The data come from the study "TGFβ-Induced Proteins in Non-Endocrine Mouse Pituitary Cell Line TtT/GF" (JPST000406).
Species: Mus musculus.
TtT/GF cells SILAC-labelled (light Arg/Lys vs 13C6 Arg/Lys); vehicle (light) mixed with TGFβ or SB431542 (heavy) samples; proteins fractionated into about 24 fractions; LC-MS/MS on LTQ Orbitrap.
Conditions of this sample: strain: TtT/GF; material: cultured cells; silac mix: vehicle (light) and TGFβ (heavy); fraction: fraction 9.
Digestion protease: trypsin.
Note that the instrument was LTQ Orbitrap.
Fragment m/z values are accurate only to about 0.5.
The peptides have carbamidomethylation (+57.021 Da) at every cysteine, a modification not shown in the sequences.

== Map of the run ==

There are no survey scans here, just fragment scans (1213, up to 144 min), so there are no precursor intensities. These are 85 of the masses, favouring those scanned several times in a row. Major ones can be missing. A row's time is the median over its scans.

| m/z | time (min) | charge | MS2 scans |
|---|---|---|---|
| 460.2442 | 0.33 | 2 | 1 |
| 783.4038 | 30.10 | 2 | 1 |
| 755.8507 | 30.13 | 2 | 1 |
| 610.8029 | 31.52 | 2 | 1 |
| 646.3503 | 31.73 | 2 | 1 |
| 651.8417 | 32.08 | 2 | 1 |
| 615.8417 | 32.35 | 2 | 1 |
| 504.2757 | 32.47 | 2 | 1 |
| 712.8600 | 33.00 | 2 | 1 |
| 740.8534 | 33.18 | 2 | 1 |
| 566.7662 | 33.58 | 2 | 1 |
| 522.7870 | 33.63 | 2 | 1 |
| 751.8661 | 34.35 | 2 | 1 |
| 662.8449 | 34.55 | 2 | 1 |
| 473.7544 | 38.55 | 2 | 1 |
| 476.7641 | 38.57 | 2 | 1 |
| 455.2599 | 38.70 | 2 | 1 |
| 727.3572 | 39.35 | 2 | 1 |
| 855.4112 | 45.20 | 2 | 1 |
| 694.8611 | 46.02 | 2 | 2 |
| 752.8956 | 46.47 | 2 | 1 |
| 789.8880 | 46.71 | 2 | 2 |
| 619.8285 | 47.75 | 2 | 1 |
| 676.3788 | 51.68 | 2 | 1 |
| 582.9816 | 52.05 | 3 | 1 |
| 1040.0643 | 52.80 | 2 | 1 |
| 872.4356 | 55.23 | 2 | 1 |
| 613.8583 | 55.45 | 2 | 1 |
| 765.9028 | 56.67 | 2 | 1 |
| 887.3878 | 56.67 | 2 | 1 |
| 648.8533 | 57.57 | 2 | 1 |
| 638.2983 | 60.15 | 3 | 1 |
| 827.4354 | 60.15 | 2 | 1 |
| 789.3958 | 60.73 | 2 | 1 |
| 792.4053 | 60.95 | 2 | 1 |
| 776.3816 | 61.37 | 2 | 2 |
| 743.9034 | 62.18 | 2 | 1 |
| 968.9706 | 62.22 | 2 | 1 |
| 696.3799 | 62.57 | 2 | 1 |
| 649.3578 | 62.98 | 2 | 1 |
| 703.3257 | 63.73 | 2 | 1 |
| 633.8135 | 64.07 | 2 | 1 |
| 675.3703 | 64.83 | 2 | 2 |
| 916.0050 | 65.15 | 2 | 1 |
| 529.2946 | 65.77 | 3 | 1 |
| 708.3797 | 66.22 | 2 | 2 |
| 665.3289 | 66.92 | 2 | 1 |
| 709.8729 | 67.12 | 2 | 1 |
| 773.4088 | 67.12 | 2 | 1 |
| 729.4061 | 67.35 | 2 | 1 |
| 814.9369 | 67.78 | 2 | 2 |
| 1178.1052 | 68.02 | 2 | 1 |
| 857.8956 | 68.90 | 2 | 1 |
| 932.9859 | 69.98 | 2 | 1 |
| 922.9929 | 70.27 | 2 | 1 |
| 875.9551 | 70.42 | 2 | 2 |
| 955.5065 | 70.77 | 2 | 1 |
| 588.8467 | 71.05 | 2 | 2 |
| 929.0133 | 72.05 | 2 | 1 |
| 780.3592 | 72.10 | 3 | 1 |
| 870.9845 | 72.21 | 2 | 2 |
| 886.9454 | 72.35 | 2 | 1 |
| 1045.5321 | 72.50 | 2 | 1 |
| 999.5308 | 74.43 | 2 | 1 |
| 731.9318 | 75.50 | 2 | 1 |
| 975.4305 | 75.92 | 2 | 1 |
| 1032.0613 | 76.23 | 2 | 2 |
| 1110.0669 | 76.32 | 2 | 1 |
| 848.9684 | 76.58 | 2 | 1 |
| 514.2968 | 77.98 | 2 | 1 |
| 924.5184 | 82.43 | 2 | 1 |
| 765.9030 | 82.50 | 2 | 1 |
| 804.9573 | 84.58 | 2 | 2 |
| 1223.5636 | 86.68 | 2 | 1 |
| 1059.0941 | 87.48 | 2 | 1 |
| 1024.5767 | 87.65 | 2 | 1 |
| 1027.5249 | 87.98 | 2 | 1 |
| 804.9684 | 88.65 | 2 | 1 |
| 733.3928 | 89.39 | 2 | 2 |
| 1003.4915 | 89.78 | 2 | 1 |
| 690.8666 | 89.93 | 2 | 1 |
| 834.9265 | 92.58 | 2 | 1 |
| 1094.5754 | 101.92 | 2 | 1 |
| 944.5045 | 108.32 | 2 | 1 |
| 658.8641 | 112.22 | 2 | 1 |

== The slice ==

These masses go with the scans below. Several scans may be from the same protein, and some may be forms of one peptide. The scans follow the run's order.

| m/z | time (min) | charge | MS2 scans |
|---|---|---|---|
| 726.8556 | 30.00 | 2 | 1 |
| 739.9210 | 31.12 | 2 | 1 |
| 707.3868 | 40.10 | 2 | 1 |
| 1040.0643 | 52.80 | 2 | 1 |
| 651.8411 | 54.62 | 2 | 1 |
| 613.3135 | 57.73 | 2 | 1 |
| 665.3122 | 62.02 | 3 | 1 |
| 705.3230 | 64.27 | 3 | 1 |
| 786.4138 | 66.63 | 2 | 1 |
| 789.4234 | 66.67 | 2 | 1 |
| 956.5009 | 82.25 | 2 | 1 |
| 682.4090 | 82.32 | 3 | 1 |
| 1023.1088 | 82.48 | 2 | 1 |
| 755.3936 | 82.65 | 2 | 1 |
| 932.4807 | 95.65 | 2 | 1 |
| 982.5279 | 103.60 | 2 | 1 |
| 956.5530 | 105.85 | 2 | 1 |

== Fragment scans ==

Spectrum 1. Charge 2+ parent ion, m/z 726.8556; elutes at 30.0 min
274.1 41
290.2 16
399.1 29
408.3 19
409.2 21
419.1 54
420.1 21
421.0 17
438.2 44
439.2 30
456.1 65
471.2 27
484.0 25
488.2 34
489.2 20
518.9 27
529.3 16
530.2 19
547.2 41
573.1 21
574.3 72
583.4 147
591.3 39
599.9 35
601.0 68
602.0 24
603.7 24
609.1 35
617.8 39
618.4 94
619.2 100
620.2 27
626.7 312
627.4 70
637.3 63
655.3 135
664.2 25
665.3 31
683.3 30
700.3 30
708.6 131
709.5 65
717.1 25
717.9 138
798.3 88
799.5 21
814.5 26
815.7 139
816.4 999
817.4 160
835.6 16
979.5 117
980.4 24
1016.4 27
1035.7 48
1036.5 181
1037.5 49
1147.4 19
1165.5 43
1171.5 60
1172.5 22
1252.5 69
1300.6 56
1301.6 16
Fragment annotation: 547.2: y4, 618.4: y5 +A, 816.4: y7 +PT, 979.5: y8 +Y, 1036.5: y9 +G, 518.9: y9 2+, 1165.5: y10 +E, 583.4: y10 2+, 1252.5: y11 +S, 626.7: y11 2+, 683.3: y12 2+ +L, 637.3: b6, 1171.5: b11, 1300.6: b12 +E, 529.3: y4-H2O, 798.3: y7-H2O, 456.1: b5-H2O, 619.2: b6-H2O, 1016.4: b10-H2O, 717.9: precursor-H2O 2+, 620.2: b6-H2O isotope, 980.4: y8 isotope, 1037.5: y9 isotope, 1172.5: b11 isotope, 1301.6: b12 isotope
Leading candidate: SLSEGYPTAQHEK[+6.0201]
Conf.: near certain, 99%
Alternative assignments: nothing close
Protein: Very long-chain specific acyl-CoA dehydrogenase, mitochondrial (Acadvl, P50544)

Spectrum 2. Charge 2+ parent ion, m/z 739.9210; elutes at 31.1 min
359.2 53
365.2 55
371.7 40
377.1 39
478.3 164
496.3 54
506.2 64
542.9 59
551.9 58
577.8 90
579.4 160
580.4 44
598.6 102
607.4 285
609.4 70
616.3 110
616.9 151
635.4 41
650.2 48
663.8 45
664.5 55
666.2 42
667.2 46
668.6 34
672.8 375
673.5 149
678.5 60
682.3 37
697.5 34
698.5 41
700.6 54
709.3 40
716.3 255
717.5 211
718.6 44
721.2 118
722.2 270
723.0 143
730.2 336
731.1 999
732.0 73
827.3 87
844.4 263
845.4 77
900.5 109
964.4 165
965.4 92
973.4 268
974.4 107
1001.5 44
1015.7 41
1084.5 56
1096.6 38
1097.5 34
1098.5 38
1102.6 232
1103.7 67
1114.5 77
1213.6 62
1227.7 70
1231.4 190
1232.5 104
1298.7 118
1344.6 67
Fragment annotation: 365.2: y3 +LAR[+6.0201], 579.4: y5 +TL, 716.3: y6 +H, 844.4: y7 +Q, 973.4: y8 +E, 1102.6: y9 +E, 551.9: y9 2+, 1231.4: y10 +E, 616.3: y10 2+, 1344.6: y11 +L, 672.8: y11 2+, 377.1: b3 +K[+6.0201]LE, 506.2: b4 +E, 635.4: b5 +E, 900.5: b7 +QH, 1001.5: b8 +T, 1114.5: b9 +L, 1227.7: b10 +L, 1298.7: b11 +A, 698.5: y6-H2O, 827.3: y7-NH3, 1084.5: y9-H2O, 1213.6: y10-H2O, 359.2: b3-H2O, 1096.6: b9-H2O, 478.3: y4 or a4, 607.4: y10-H2O 2+ or a5, 731.1: precursor-H2O 2+, 580.4: y5 isotope, 845.4: y7 isotope, 974.4: y8 isotope, 1103.7: y9 isotope, 1232.5: y10 isotope
Leading candidate: K[+6.0201]LEEEQHTLLAR[+6.0201]
Conf.: near certain, 99%
Alternative assignments: nothing close
Protein: Inhibitor of nuclear factor kappa-B kinase-interacting protein (Ikbip, Q9DBZ1)

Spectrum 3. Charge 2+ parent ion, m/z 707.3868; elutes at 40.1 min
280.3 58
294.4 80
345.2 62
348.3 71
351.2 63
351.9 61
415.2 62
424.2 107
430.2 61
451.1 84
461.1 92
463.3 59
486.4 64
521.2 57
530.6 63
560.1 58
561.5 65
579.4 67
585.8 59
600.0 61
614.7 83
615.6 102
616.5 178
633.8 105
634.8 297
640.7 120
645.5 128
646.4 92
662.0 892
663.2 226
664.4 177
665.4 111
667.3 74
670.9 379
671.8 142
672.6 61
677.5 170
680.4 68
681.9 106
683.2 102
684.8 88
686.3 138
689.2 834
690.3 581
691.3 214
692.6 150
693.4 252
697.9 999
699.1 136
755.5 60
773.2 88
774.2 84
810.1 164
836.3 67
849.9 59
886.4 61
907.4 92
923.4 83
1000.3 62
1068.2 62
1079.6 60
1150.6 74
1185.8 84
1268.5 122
Fragment annotation: none made
Leading candidate: no confident match

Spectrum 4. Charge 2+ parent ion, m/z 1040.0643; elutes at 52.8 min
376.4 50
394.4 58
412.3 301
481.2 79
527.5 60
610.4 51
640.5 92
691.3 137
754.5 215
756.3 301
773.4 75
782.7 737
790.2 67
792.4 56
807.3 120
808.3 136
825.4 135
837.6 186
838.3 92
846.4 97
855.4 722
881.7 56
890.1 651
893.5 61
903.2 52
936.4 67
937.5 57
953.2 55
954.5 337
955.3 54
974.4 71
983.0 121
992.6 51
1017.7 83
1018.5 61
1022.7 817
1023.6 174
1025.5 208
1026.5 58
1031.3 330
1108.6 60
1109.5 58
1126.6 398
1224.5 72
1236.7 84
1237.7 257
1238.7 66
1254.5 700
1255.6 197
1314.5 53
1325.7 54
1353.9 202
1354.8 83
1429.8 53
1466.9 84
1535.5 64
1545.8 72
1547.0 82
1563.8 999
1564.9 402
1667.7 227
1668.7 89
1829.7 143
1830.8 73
Fragment annotation: 412.3: y3 +R[+6.0201]PK[+6.0201], 527.5: y4 +D, 640.5: y5 +I, 754.5: y6 +N, 855.4: y7 +T, 954.5: y8 +V, 1025.5: y9 +A, 1126.6: y10 +T, 1254.5: y11 +Q, 1353.9: y12 +V, 1466.9: y13 +L, 1563.8: y14 +P, 782.7: y14 2+, 846.4: y15 2+ +Q, 890.1: y16 2+ +S, 983.0: y18 2+ +GE, 825.4: b8, 953.2: b9 +Q, 1224.5: b12 +TAV, 1325.7: b13 +T, 1667.7: b16 +NID, 1829.7: b17 +R[+6.0201], 394.4: y3-H2O, 838.3: y7-NH3, 1236.7: y11-H2O, 1237.7: y11-NH3, 1545.8: y14-H2O, 773.4: y14-H2O 2+, 807.3: b8-H2O, 808.3: b8-NH3, 837.6: y15-H2O 2+ or y7-H2O, 1031.3: precursor-H2O 2+, 955.3: y8 isotope, 1238.7: y11-NH3 isotope, 1255.6: y11 isotope, 1354.8: y12 isotope, 1564.9: y14 isotope, 1668.7: b16 isotope, 1830.8: b17 isotope
Leading candidate: NGESQPLVQTAVTNIDR[+6.0201]PK[+6.0201]
Conf.: near certain, 99%
Alternative assignments: nothing close
Protein: Fibronectin (Fn1, P11276)

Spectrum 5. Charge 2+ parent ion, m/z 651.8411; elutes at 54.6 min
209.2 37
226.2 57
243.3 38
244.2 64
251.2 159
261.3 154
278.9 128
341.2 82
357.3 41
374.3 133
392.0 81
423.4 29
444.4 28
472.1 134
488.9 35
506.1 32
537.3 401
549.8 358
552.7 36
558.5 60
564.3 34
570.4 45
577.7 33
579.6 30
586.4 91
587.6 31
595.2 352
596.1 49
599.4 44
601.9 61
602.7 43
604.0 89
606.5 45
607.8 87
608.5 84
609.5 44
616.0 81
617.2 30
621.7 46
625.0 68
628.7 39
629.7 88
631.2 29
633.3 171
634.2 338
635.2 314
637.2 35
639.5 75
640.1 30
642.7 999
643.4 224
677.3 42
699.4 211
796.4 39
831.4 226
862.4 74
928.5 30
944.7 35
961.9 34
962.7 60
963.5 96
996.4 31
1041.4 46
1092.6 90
Fragment annotation: 244.2: y2 +PK, 341.2: y3 +P, 699.4: y6 +PFN, 862.4: y7 +Y, 963.5: y8 +T, 1092.6: y9 +E, 595.2: y10 2+ +P, 226.2: y2-H2O, 642.7: precursor-H2O 2+
Leading candidate: IPETYPFNPPK
Conf.: very likely, 90%
Alternative assignments: nothing close
Protein: Ubiquitin-conjugating enzyme E2 K (Ube2k, P61087)

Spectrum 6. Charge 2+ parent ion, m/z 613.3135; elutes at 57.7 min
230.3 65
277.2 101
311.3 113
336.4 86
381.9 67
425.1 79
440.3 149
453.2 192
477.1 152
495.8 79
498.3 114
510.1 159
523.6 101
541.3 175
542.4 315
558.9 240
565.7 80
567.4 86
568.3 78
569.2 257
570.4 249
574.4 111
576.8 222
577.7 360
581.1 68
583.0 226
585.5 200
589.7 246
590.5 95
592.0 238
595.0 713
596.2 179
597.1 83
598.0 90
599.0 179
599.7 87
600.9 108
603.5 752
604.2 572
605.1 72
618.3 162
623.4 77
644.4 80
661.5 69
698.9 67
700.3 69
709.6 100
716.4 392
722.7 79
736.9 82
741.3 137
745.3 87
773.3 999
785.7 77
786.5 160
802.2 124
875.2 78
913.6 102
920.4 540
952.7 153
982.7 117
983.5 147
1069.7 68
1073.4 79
Fragment annotation: 440.3: y4, 603.5: y5 +Y, 716.4: y6 +I, 773.3: y7 +G, 920.4: y8 +F, 542.4: y9 2+ +Y, 577.7: y10 2+ +A, 453.2: b4, 510.1: b5 +G, 623.4: b6 +I, 786.5: b7 +Y, 1073.4: b10 +DTA, 425.1: a4, 604.2: precursor-H2O 2+
Leading candidate: AAYFGIYDTAK[+6.0201]
Conf.: near certain, 99%
Alternative assignments: nothing close
Protein: ADP/ATP translocase 2 (Slc25a5, P51881)

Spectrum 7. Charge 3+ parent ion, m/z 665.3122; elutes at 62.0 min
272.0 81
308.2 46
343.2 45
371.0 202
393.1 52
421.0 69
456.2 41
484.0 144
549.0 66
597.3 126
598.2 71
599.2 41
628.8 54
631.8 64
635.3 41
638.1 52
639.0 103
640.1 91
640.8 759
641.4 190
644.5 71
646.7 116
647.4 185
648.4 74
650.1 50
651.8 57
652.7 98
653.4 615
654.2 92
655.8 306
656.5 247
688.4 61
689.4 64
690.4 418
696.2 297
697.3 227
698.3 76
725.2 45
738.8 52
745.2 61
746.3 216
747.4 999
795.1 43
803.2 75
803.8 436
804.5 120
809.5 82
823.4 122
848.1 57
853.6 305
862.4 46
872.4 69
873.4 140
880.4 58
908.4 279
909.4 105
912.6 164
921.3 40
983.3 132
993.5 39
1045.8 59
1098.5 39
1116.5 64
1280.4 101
Fragment annotation: 635.3: y5, 823.4: y7 +GM, 983.3: y8 +C, 549.0: y9 2+ +L, 1280.4: y11 +PS, 640.8: y11 2+, 690.4: y12 2+ +V, 747.4: y13 2+ +N, 803.8: y14 2+ +I, 853.6: y15 2+ +V, 921.3: b16 2+, 272.0: b2-NH3, 371.0: b3-NH3, 597.3: b5-H2O, 696.2: b6-H2O, 880.4: b8-H2O, 993.5: b9-H2O, 912.6: b16-H2O 2+
Leading candidate: QCVINVPSLCGMDHTEK[+6.0201]
Conf.: near certain, 99%
Alternative assignments: nothing close
Protein: Protein kinase C (Prkca, Q4VA93)

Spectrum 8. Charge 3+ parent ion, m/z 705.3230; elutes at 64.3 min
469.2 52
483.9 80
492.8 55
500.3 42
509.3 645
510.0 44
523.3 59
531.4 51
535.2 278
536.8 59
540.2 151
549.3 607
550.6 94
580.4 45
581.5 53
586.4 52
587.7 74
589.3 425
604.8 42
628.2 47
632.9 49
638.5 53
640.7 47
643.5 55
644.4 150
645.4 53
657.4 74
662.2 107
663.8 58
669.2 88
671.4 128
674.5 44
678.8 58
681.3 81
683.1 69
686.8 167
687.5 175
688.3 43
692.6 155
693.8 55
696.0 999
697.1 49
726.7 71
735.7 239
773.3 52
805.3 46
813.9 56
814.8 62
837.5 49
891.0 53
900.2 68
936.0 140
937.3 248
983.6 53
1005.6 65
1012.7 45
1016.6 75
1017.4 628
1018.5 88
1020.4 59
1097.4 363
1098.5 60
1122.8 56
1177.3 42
Fragment annotation: 644.4: y6, 773.3: y7 +E, 1017.4: y9 +PF, 509.3: y9 2+, 589.3: y10 2+ +C, 936.0: y16 2+, 535.2: b5, 937.3: b8 +CEI, 1097.4: b9 +C, 549.3: b9 2+, 671.4: b11 2+ +PF, 735.7: b12 2+ +E, 814.8: b14 2+ +GT, 540.2: b9-H2O 2+, 662.2: b11-H2O 2+, 645.4: y6 isotope, 1018.5: y9 isotope, 1098.5: b9 isotope
Leading candidate: GWGPHCEICPFEGTVAYK[+6.0201]
Conf.: near certain, 99%
Alternative assignments: nothing close
Protein: Fibrillin-1 (Fbn1, Q61554)

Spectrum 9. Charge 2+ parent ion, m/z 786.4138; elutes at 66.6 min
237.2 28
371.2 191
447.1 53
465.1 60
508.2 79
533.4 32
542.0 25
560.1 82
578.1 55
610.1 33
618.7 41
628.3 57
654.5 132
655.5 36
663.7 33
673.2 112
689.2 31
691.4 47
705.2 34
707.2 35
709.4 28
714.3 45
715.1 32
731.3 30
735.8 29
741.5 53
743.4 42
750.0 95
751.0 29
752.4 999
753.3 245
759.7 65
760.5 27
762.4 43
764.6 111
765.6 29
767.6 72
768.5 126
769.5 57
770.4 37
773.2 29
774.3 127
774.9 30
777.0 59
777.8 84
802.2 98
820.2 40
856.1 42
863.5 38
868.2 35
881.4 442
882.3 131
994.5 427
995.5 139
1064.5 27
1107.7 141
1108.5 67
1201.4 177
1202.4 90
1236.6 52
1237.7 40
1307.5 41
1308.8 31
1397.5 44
Fragment annotation: 371.2: y3 +PVR, 508.2: y4 +H, 752.4: y6 +PF, 881.4: y7 +E, 994.5: y8 +L, 1107.7: y9 +I, 1236.6: y10 +E, 654.5: y11 2+ +A, 465.1: b4, 578.1: b5 +I, 691.4: b6 +L, 820.2: b7 +E, 1064.5: b9 +PF, 1201.4: b10 +H, 1397.5: b12 +PV, 863.5: y7-H2O, 447.1: b4-H2O, 560.1: b5-H2O, 673.2: b6-H2O, 237.2: a2, 753.3: y6 isotope, 882.3: y7 isotope, 995.5: y8 isotope, 1108.5: y9 isotope, 1202.4: b10 isotope, 1237.7: y10 isotope
Leading candidate: TYAEILEPFHPVR
Conf.: near certain, 99%
Alternative assignments: nothing close
Protein: NADH dehydrogenase [ubiquinone] 1 subunit C2 (Ndufc2, Q9CQ54)

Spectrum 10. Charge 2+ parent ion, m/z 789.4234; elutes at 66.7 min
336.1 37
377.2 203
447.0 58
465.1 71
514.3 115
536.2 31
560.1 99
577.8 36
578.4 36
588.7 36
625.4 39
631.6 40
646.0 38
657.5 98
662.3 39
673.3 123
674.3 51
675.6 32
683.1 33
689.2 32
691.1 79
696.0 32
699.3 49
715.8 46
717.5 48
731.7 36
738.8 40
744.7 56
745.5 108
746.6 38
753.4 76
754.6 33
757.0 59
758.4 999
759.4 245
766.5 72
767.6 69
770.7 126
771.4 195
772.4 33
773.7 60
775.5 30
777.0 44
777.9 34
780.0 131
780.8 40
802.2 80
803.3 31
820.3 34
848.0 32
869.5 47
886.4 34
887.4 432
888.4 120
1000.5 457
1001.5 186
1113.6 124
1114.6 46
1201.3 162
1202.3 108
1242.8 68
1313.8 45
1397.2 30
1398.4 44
Against scan 9, this peptide measures about 6.02 Da heavier. The peaks in common include scan 9's b4, b5 and b7. Shifted by that mass: that scan's y3 to 377.2, y4 to 514.3, y6 to 758.4, y7 to 887.4, y8 to 1000.5.
Fragment annotation: 377.2: y3 +PVR[+6.0201], 514.3: y4 +H, 758.4: y6 +PF, 887.4: y7 +E, 1000.5: y8 +L, 1113.6: y9 +I, 1313.8: y11 +AE, 657.5: y11 2+, 336.1: b3 +TYA, 465.1: b4 +E, 578.4: b5 +I, 820.3: b7 +LE, 869.5: y7-H2O, 560.1: b5-H2O, 673.3: b6-H2O, 674.3: b6-H2O isotope, 759.4: y6 isotope, 888.4: y7 isotope, 1001.5: y8 isotope, 1114.6: y9 isotope
Leading candidate: TYAEILEPFHPVR[+6.0201]
Conf.: near certain, 99%
Alternative assignments: nothing close
Protein: NADH dehydrogenase [ubiquinone] 1 subunit C2 (Ndufc2, Q9CQ54)

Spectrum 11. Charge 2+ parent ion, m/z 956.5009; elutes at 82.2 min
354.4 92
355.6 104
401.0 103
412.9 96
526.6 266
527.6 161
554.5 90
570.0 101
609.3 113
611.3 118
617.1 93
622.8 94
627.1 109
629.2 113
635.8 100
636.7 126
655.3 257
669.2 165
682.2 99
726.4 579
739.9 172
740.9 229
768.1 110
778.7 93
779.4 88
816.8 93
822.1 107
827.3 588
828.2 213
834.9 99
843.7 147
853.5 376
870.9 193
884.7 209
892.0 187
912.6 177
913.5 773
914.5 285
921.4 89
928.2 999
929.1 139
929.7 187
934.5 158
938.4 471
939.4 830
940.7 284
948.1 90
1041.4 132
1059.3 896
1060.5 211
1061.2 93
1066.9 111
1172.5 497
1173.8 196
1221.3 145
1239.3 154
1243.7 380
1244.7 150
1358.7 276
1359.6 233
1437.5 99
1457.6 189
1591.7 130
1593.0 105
Fragment annotation: 655.3: y5, 726.4: y6 +A, 827.3: y7 +T, 928.2: y8 +T, 1059.3: y9 +M, 1172.5: y10 +I, 1243.7: y11 +A, 1358.7: y12 +D, 1457.6: y13 +V, 843.7: y15 2+ +EV, 554.5: b5, 669.2: b6 +D, 853.5: b8 +AI, 1041.4: y9-H2O, 1591.7: b15-H2O, 828.2: y7 isotope, 929.1: y8 isotope, 1060.5: y9 isotope, 1244.7: y11 isotope, 1359.6: y12 isotope
Leading candidate: IIEVVDAIMTTAQSHQR
Conf.: near certain, 99%
Alternative assignments: nothing close
Protein: ATP-dependent 6-phosphofructokinase, platelet type (Pfkp, Q9WUA3)

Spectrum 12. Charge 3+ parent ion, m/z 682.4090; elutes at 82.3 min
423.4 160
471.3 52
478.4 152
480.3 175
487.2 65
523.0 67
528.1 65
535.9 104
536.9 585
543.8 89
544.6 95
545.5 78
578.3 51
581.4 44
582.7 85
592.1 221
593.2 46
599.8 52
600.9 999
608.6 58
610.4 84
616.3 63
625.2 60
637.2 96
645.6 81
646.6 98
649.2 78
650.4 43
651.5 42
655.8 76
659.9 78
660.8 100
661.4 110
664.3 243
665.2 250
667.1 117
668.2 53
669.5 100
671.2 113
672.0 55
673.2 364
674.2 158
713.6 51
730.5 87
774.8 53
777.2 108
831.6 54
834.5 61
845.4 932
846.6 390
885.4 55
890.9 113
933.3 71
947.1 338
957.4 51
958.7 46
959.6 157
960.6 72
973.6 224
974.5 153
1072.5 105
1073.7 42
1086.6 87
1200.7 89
Fragment annotation: 845.4: y7, 423.4: y7 2+, 973.6: y8 +Q, 487.2: y8 2+, 1086.6: y9 +I, 543.8: y9 2+, 885.4: y15 2+, 831.6: b7, 959.6: b8 +Q, 480.3: b8 2+, 1072.5: b9 +I, 536.9: b9 2+, 1200.7: b10 +Q, 600.9: b10 2+, 777.2: b13 2+ +PQQ, 890.9: b15 2+ +LL, 947.1: b16 2+ +L, 730.5: b6 or y6-H2O, 846.6: y7 isotope, 960.6: b8 isotope, 974.5: y8 isotope, 1073.7: b9 isotope
Leading candidate: LR[+6.0201]PEDITQIQPQQLLLK[+6.0201]
Conf.: near certain, 99%
Alternative assignments: nothing close
Protein: Integrin beta-1 (Itgb1, P09055)

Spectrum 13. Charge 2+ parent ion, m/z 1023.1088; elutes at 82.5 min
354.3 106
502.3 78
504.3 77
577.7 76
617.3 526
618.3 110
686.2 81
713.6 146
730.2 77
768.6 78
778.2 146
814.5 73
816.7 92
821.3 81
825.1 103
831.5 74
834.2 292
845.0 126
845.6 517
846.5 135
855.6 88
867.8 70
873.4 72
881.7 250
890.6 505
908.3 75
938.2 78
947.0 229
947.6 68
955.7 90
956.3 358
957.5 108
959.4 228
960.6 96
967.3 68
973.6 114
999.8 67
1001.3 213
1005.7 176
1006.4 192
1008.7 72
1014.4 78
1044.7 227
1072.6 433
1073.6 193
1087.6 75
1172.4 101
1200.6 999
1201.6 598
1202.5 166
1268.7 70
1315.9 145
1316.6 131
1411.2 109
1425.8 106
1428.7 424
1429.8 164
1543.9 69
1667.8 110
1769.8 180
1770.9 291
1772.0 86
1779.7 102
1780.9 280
The same neutral mass as scan 12, in a different charge state and at about the same time. Shared peaks include scan 12's b7, b8, b9, b10, b15 2+, b16 2+, y7 and y8.
Fragment annotation: 845.6: y7, 973.6: y8 +Q, 1315.9: y11 +TQI, 1428.7: y12 +I, 1543.9: y13 +D, 1769.8: y15 +PE, 502.3: b4, 617.3: b5 +D, 730.2: b6 +I, 831.5: b7 +T, 959.4: b8 +Q, 1072.6: b9 +I, 1200.6: b10 +Q, 1425.8: b12 +PQ, 1779.7: b15 +QLL, 890.6: b15 2+, 947.0: b16 2+ +L, 814.5: b7-NH3, 618.3: b5 isotope, 846.5: y7 isotope, 1073.6: b9 isotope, 1201.6: b10 isotope, 1429.8: y12 isotope
Leading candidate: LR[+6.0201]PEDITQIQPQQLLLK[+6.0201]
Conf.: near certain, 99%
Alternative assignments: nothing close
Protein: Integrin beta-1 (Itgb1, P09055)

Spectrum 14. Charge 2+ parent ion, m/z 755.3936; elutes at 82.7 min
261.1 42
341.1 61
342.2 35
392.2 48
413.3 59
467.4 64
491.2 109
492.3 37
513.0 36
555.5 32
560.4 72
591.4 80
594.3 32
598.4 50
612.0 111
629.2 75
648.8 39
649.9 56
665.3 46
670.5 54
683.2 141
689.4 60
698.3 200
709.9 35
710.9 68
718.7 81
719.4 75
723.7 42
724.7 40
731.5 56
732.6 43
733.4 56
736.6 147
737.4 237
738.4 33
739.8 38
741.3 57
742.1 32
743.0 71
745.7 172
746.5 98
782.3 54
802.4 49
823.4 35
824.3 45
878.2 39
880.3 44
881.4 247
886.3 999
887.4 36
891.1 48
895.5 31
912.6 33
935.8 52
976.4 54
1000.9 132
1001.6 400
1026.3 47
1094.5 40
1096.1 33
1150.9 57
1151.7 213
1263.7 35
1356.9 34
Fragment annotation: 598.4: y6, 824.3: y8 +LL, 881.4: y9 +G, 491.2: y10 2+ +V, 1094.5: y11 +N, 1151.7: y12 +G, 649.9: y13 2+ +F, 698.3: y14 2+ +P, 629.2: b6, 912.6: b9 +GLL, 392.2: y4-H2O, 341.1: b3-H2O, 513.0: b5-NH3, 612.0: b6-NH3, 782.3: b8-NH3, 895.5: b9-NH3
Leading candidate: NPFGNVGLLMGEAGK[+6.0201]
Conf.: near certain, 99%
Alternative assignments: nothing close
Protein: Very long-chain specific acyl-CoA dehydrogenase, mitochondrial (Acadvl, P50544)

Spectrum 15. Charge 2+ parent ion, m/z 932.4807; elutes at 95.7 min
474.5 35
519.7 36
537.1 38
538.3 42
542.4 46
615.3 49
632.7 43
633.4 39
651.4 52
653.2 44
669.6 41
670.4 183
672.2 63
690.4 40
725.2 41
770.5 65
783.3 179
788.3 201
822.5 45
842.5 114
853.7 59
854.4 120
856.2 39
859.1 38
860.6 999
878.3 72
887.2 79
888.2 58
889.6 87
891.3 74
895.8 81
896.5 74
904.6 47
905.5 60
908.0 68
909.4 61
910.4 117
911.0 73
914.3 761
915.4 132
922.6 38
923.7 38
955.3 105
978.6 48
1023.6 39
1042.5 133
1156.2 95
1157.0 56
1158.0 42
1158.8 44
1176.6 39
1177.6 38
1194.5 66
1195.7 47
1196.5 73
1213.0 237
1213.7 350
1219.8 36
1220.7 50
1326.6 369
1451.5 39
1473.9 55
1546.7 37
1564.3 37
Fragment annotation: 542.4: y4, 670.4: y5 +Q, 783.3: y6 +I, 854.4: y7 +A, 955.3: y8 +T, 1042.5: y9 +S, 1213.7: y11 +GN, 1326.6: y12 +I, 1473.9: y13 +F, 788.3: y14 2+ +T, 538.3: b5, 651.4: b6 +I, 822.5: b8 +GN, 909.4: b9 +S, 1194.5: b12 +TAI, 1451.5: b14 +QE, 653.2: y5-NH3, 1196.5: y11-NH3, 633.4: b6-H2O, 690.4: b7-H2O, 891.3: b9-H2O, 1176.6: b12-H2O, 1546.7: b15-H2O
Leading candidate: MSATFIGNSTAIQELFK[+6.0201]
Conf.: near certain, 99%
Alternative assignments: nothing close
Protein: Tubulin beta-4B chain (Tubb4b, P68372) (or a close relative)

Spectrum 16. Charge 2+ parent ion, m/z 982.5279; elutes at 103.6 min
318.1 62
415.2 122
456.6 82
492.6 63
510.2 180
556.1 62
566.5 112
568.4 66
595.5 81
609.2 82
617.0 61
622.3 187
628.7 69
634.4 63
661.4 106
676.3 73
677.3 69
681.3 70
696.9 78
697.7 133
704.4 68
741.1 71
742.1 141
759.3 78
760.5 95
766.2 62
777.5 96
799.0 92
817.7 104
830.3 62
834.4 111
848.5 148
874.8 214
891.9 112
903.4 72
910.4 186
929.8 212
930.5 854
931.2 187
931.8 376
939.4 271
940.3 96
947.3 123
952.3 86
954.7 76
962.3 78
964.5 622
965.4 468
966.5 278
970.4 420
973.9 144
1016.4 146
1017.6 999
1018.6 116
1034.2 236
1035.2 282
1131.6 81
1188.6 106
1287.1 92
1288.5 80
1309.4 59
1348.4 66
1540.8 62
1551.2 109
Fragment annotation: 930.5: y8, 1017.6: y9 +S, 1288.5: y12 +TGL, 874.8: y16 2+, 676.3: b6, 777.5: b7 +T, 834.4: b8 +G, 947.3: b9 +L, 1034.2: b10 +S, 1131.6: b11 +P, 1188.6: b12 +G, 1016.4: b10-H2O, 1018.6: y9 isotope
Leading candidate: NTFAEITGLSPGVTYLFK[+6.0201]
Conf.: near certain, 99%
Alternative assignments: nothing close
Protein: Fibronectin (Fn1, P11276)

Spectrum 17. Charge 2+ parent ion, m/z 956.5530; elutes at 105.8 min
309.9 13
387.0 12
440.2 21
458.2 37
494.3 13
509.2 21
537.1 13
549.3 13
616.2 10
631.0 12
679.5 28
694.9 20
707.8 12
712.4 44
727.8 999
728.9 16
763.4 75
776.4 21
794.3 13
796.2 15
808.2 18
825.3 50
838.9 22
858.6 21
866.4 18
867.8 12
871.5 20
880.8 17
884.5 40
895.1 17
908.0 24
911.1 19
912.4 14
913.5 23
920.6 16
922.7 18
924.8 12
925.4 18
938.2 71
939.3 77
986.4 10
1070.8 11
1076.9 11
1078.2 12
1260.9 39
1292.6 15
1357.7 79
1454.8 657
Fragment annotation: 1260.9: y11, 1357.7: y12 +P, 679.5: y12 2+, 1454.8: y13 +P, 727.8: y13 2+, 763.4: y14 2+ +A, 458.2: b4, 440.2: b4-H2O
Leading candidate: VTWAPPPSIELTNLLVR[+6.0201]
Conf.: very likely, 90%
Alternative assignments: nothing close
Protein: Fibronectin (Fn1, P11276)

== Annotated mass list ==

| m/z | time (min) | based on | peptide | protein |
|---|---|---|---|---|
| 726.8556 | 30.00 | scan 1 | SLSEGYPTAQHEK[+6.0201] | Acadvl |
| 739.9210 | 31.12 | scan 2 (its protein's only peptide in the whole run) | K[+6.0201]LEEEQHTLLAR[+6.0201] | Ikbip (rests on one peptide) |
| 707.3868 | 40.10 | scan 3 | unassigned | - |
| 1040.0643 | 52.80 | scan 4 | NGESQPLVQTAVTNIDR[+6.0201]PK[+6.0201] | Fn1 |
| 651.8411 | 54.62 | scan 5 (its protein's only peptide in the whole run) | IPETYPFNPPK | Ube2k (rests on one peptide) |
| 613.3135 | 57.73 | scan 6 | AAYFGIYDTAK[+6.0201] | Slc25a5 |
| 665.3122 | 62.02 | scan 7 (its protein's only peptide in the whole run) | QCVINVPSLCGMDHTEK[+6.0201] | Prkca (rests on one peptide) |
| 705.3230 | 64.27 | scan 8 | GWGPHCEICPFEGTVAYK[+6.0201] | Fbn1 |
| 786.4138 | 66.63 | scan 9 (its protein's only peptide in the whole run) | TYAEILEPFHPVR | Ndufc2 (rests on one peptide) |
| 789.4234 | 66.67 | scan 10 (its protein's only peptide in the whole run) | TYAEILEPFHPVR[+6.0201] | Ndufc2 (rests on one peptide) |
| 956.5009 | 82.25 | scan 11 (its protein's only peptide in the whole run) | IIEVVDAIMTTAQSHQR | Pfkp (rests on one peptide) |
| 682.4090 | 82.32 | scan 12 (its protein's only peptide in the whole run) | LR[+6.0201]PEDITQIQPQQLLLK[+6.0201] | Itgb1 (rests on one peptide) |
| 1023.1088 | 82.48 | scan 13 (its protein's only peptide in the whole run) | LR[+6.0201]PEDITQIQPQQLLLK[+6.0201] | Itgb1 (rests on one peptide) |
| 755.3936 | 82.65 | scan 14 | NPFGNVGLLMGEAGK[+6.0201] | Acadvl |
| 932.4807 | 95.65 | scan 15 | MSATFIGNSTAIQELFK[+6.0201] | Tubb4b (or a close relative) |
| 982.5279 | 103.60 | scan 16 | NTFAEITGLSPGVTYLFK[+6.0201] | Fn1 |
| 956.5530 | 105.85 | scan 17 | VTWAPPPSIELTNLLVR[+6.0201] | Fn1 |

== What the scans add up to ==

- Scans 1 and 14: 2 peptides of Very long-chain specific acyl-CoA dehydrogenase, mitochondrial (Acadvl, P50544). These scans cover residues 494-508 and 589-601 of its 656 residues.
- Scans 4, 16 and 17: 3 peptides of Fibronectin (Fn1, P11276). These scans cover residues 958-975, 1375-1391 and 1708-1726 of its 2477 residues.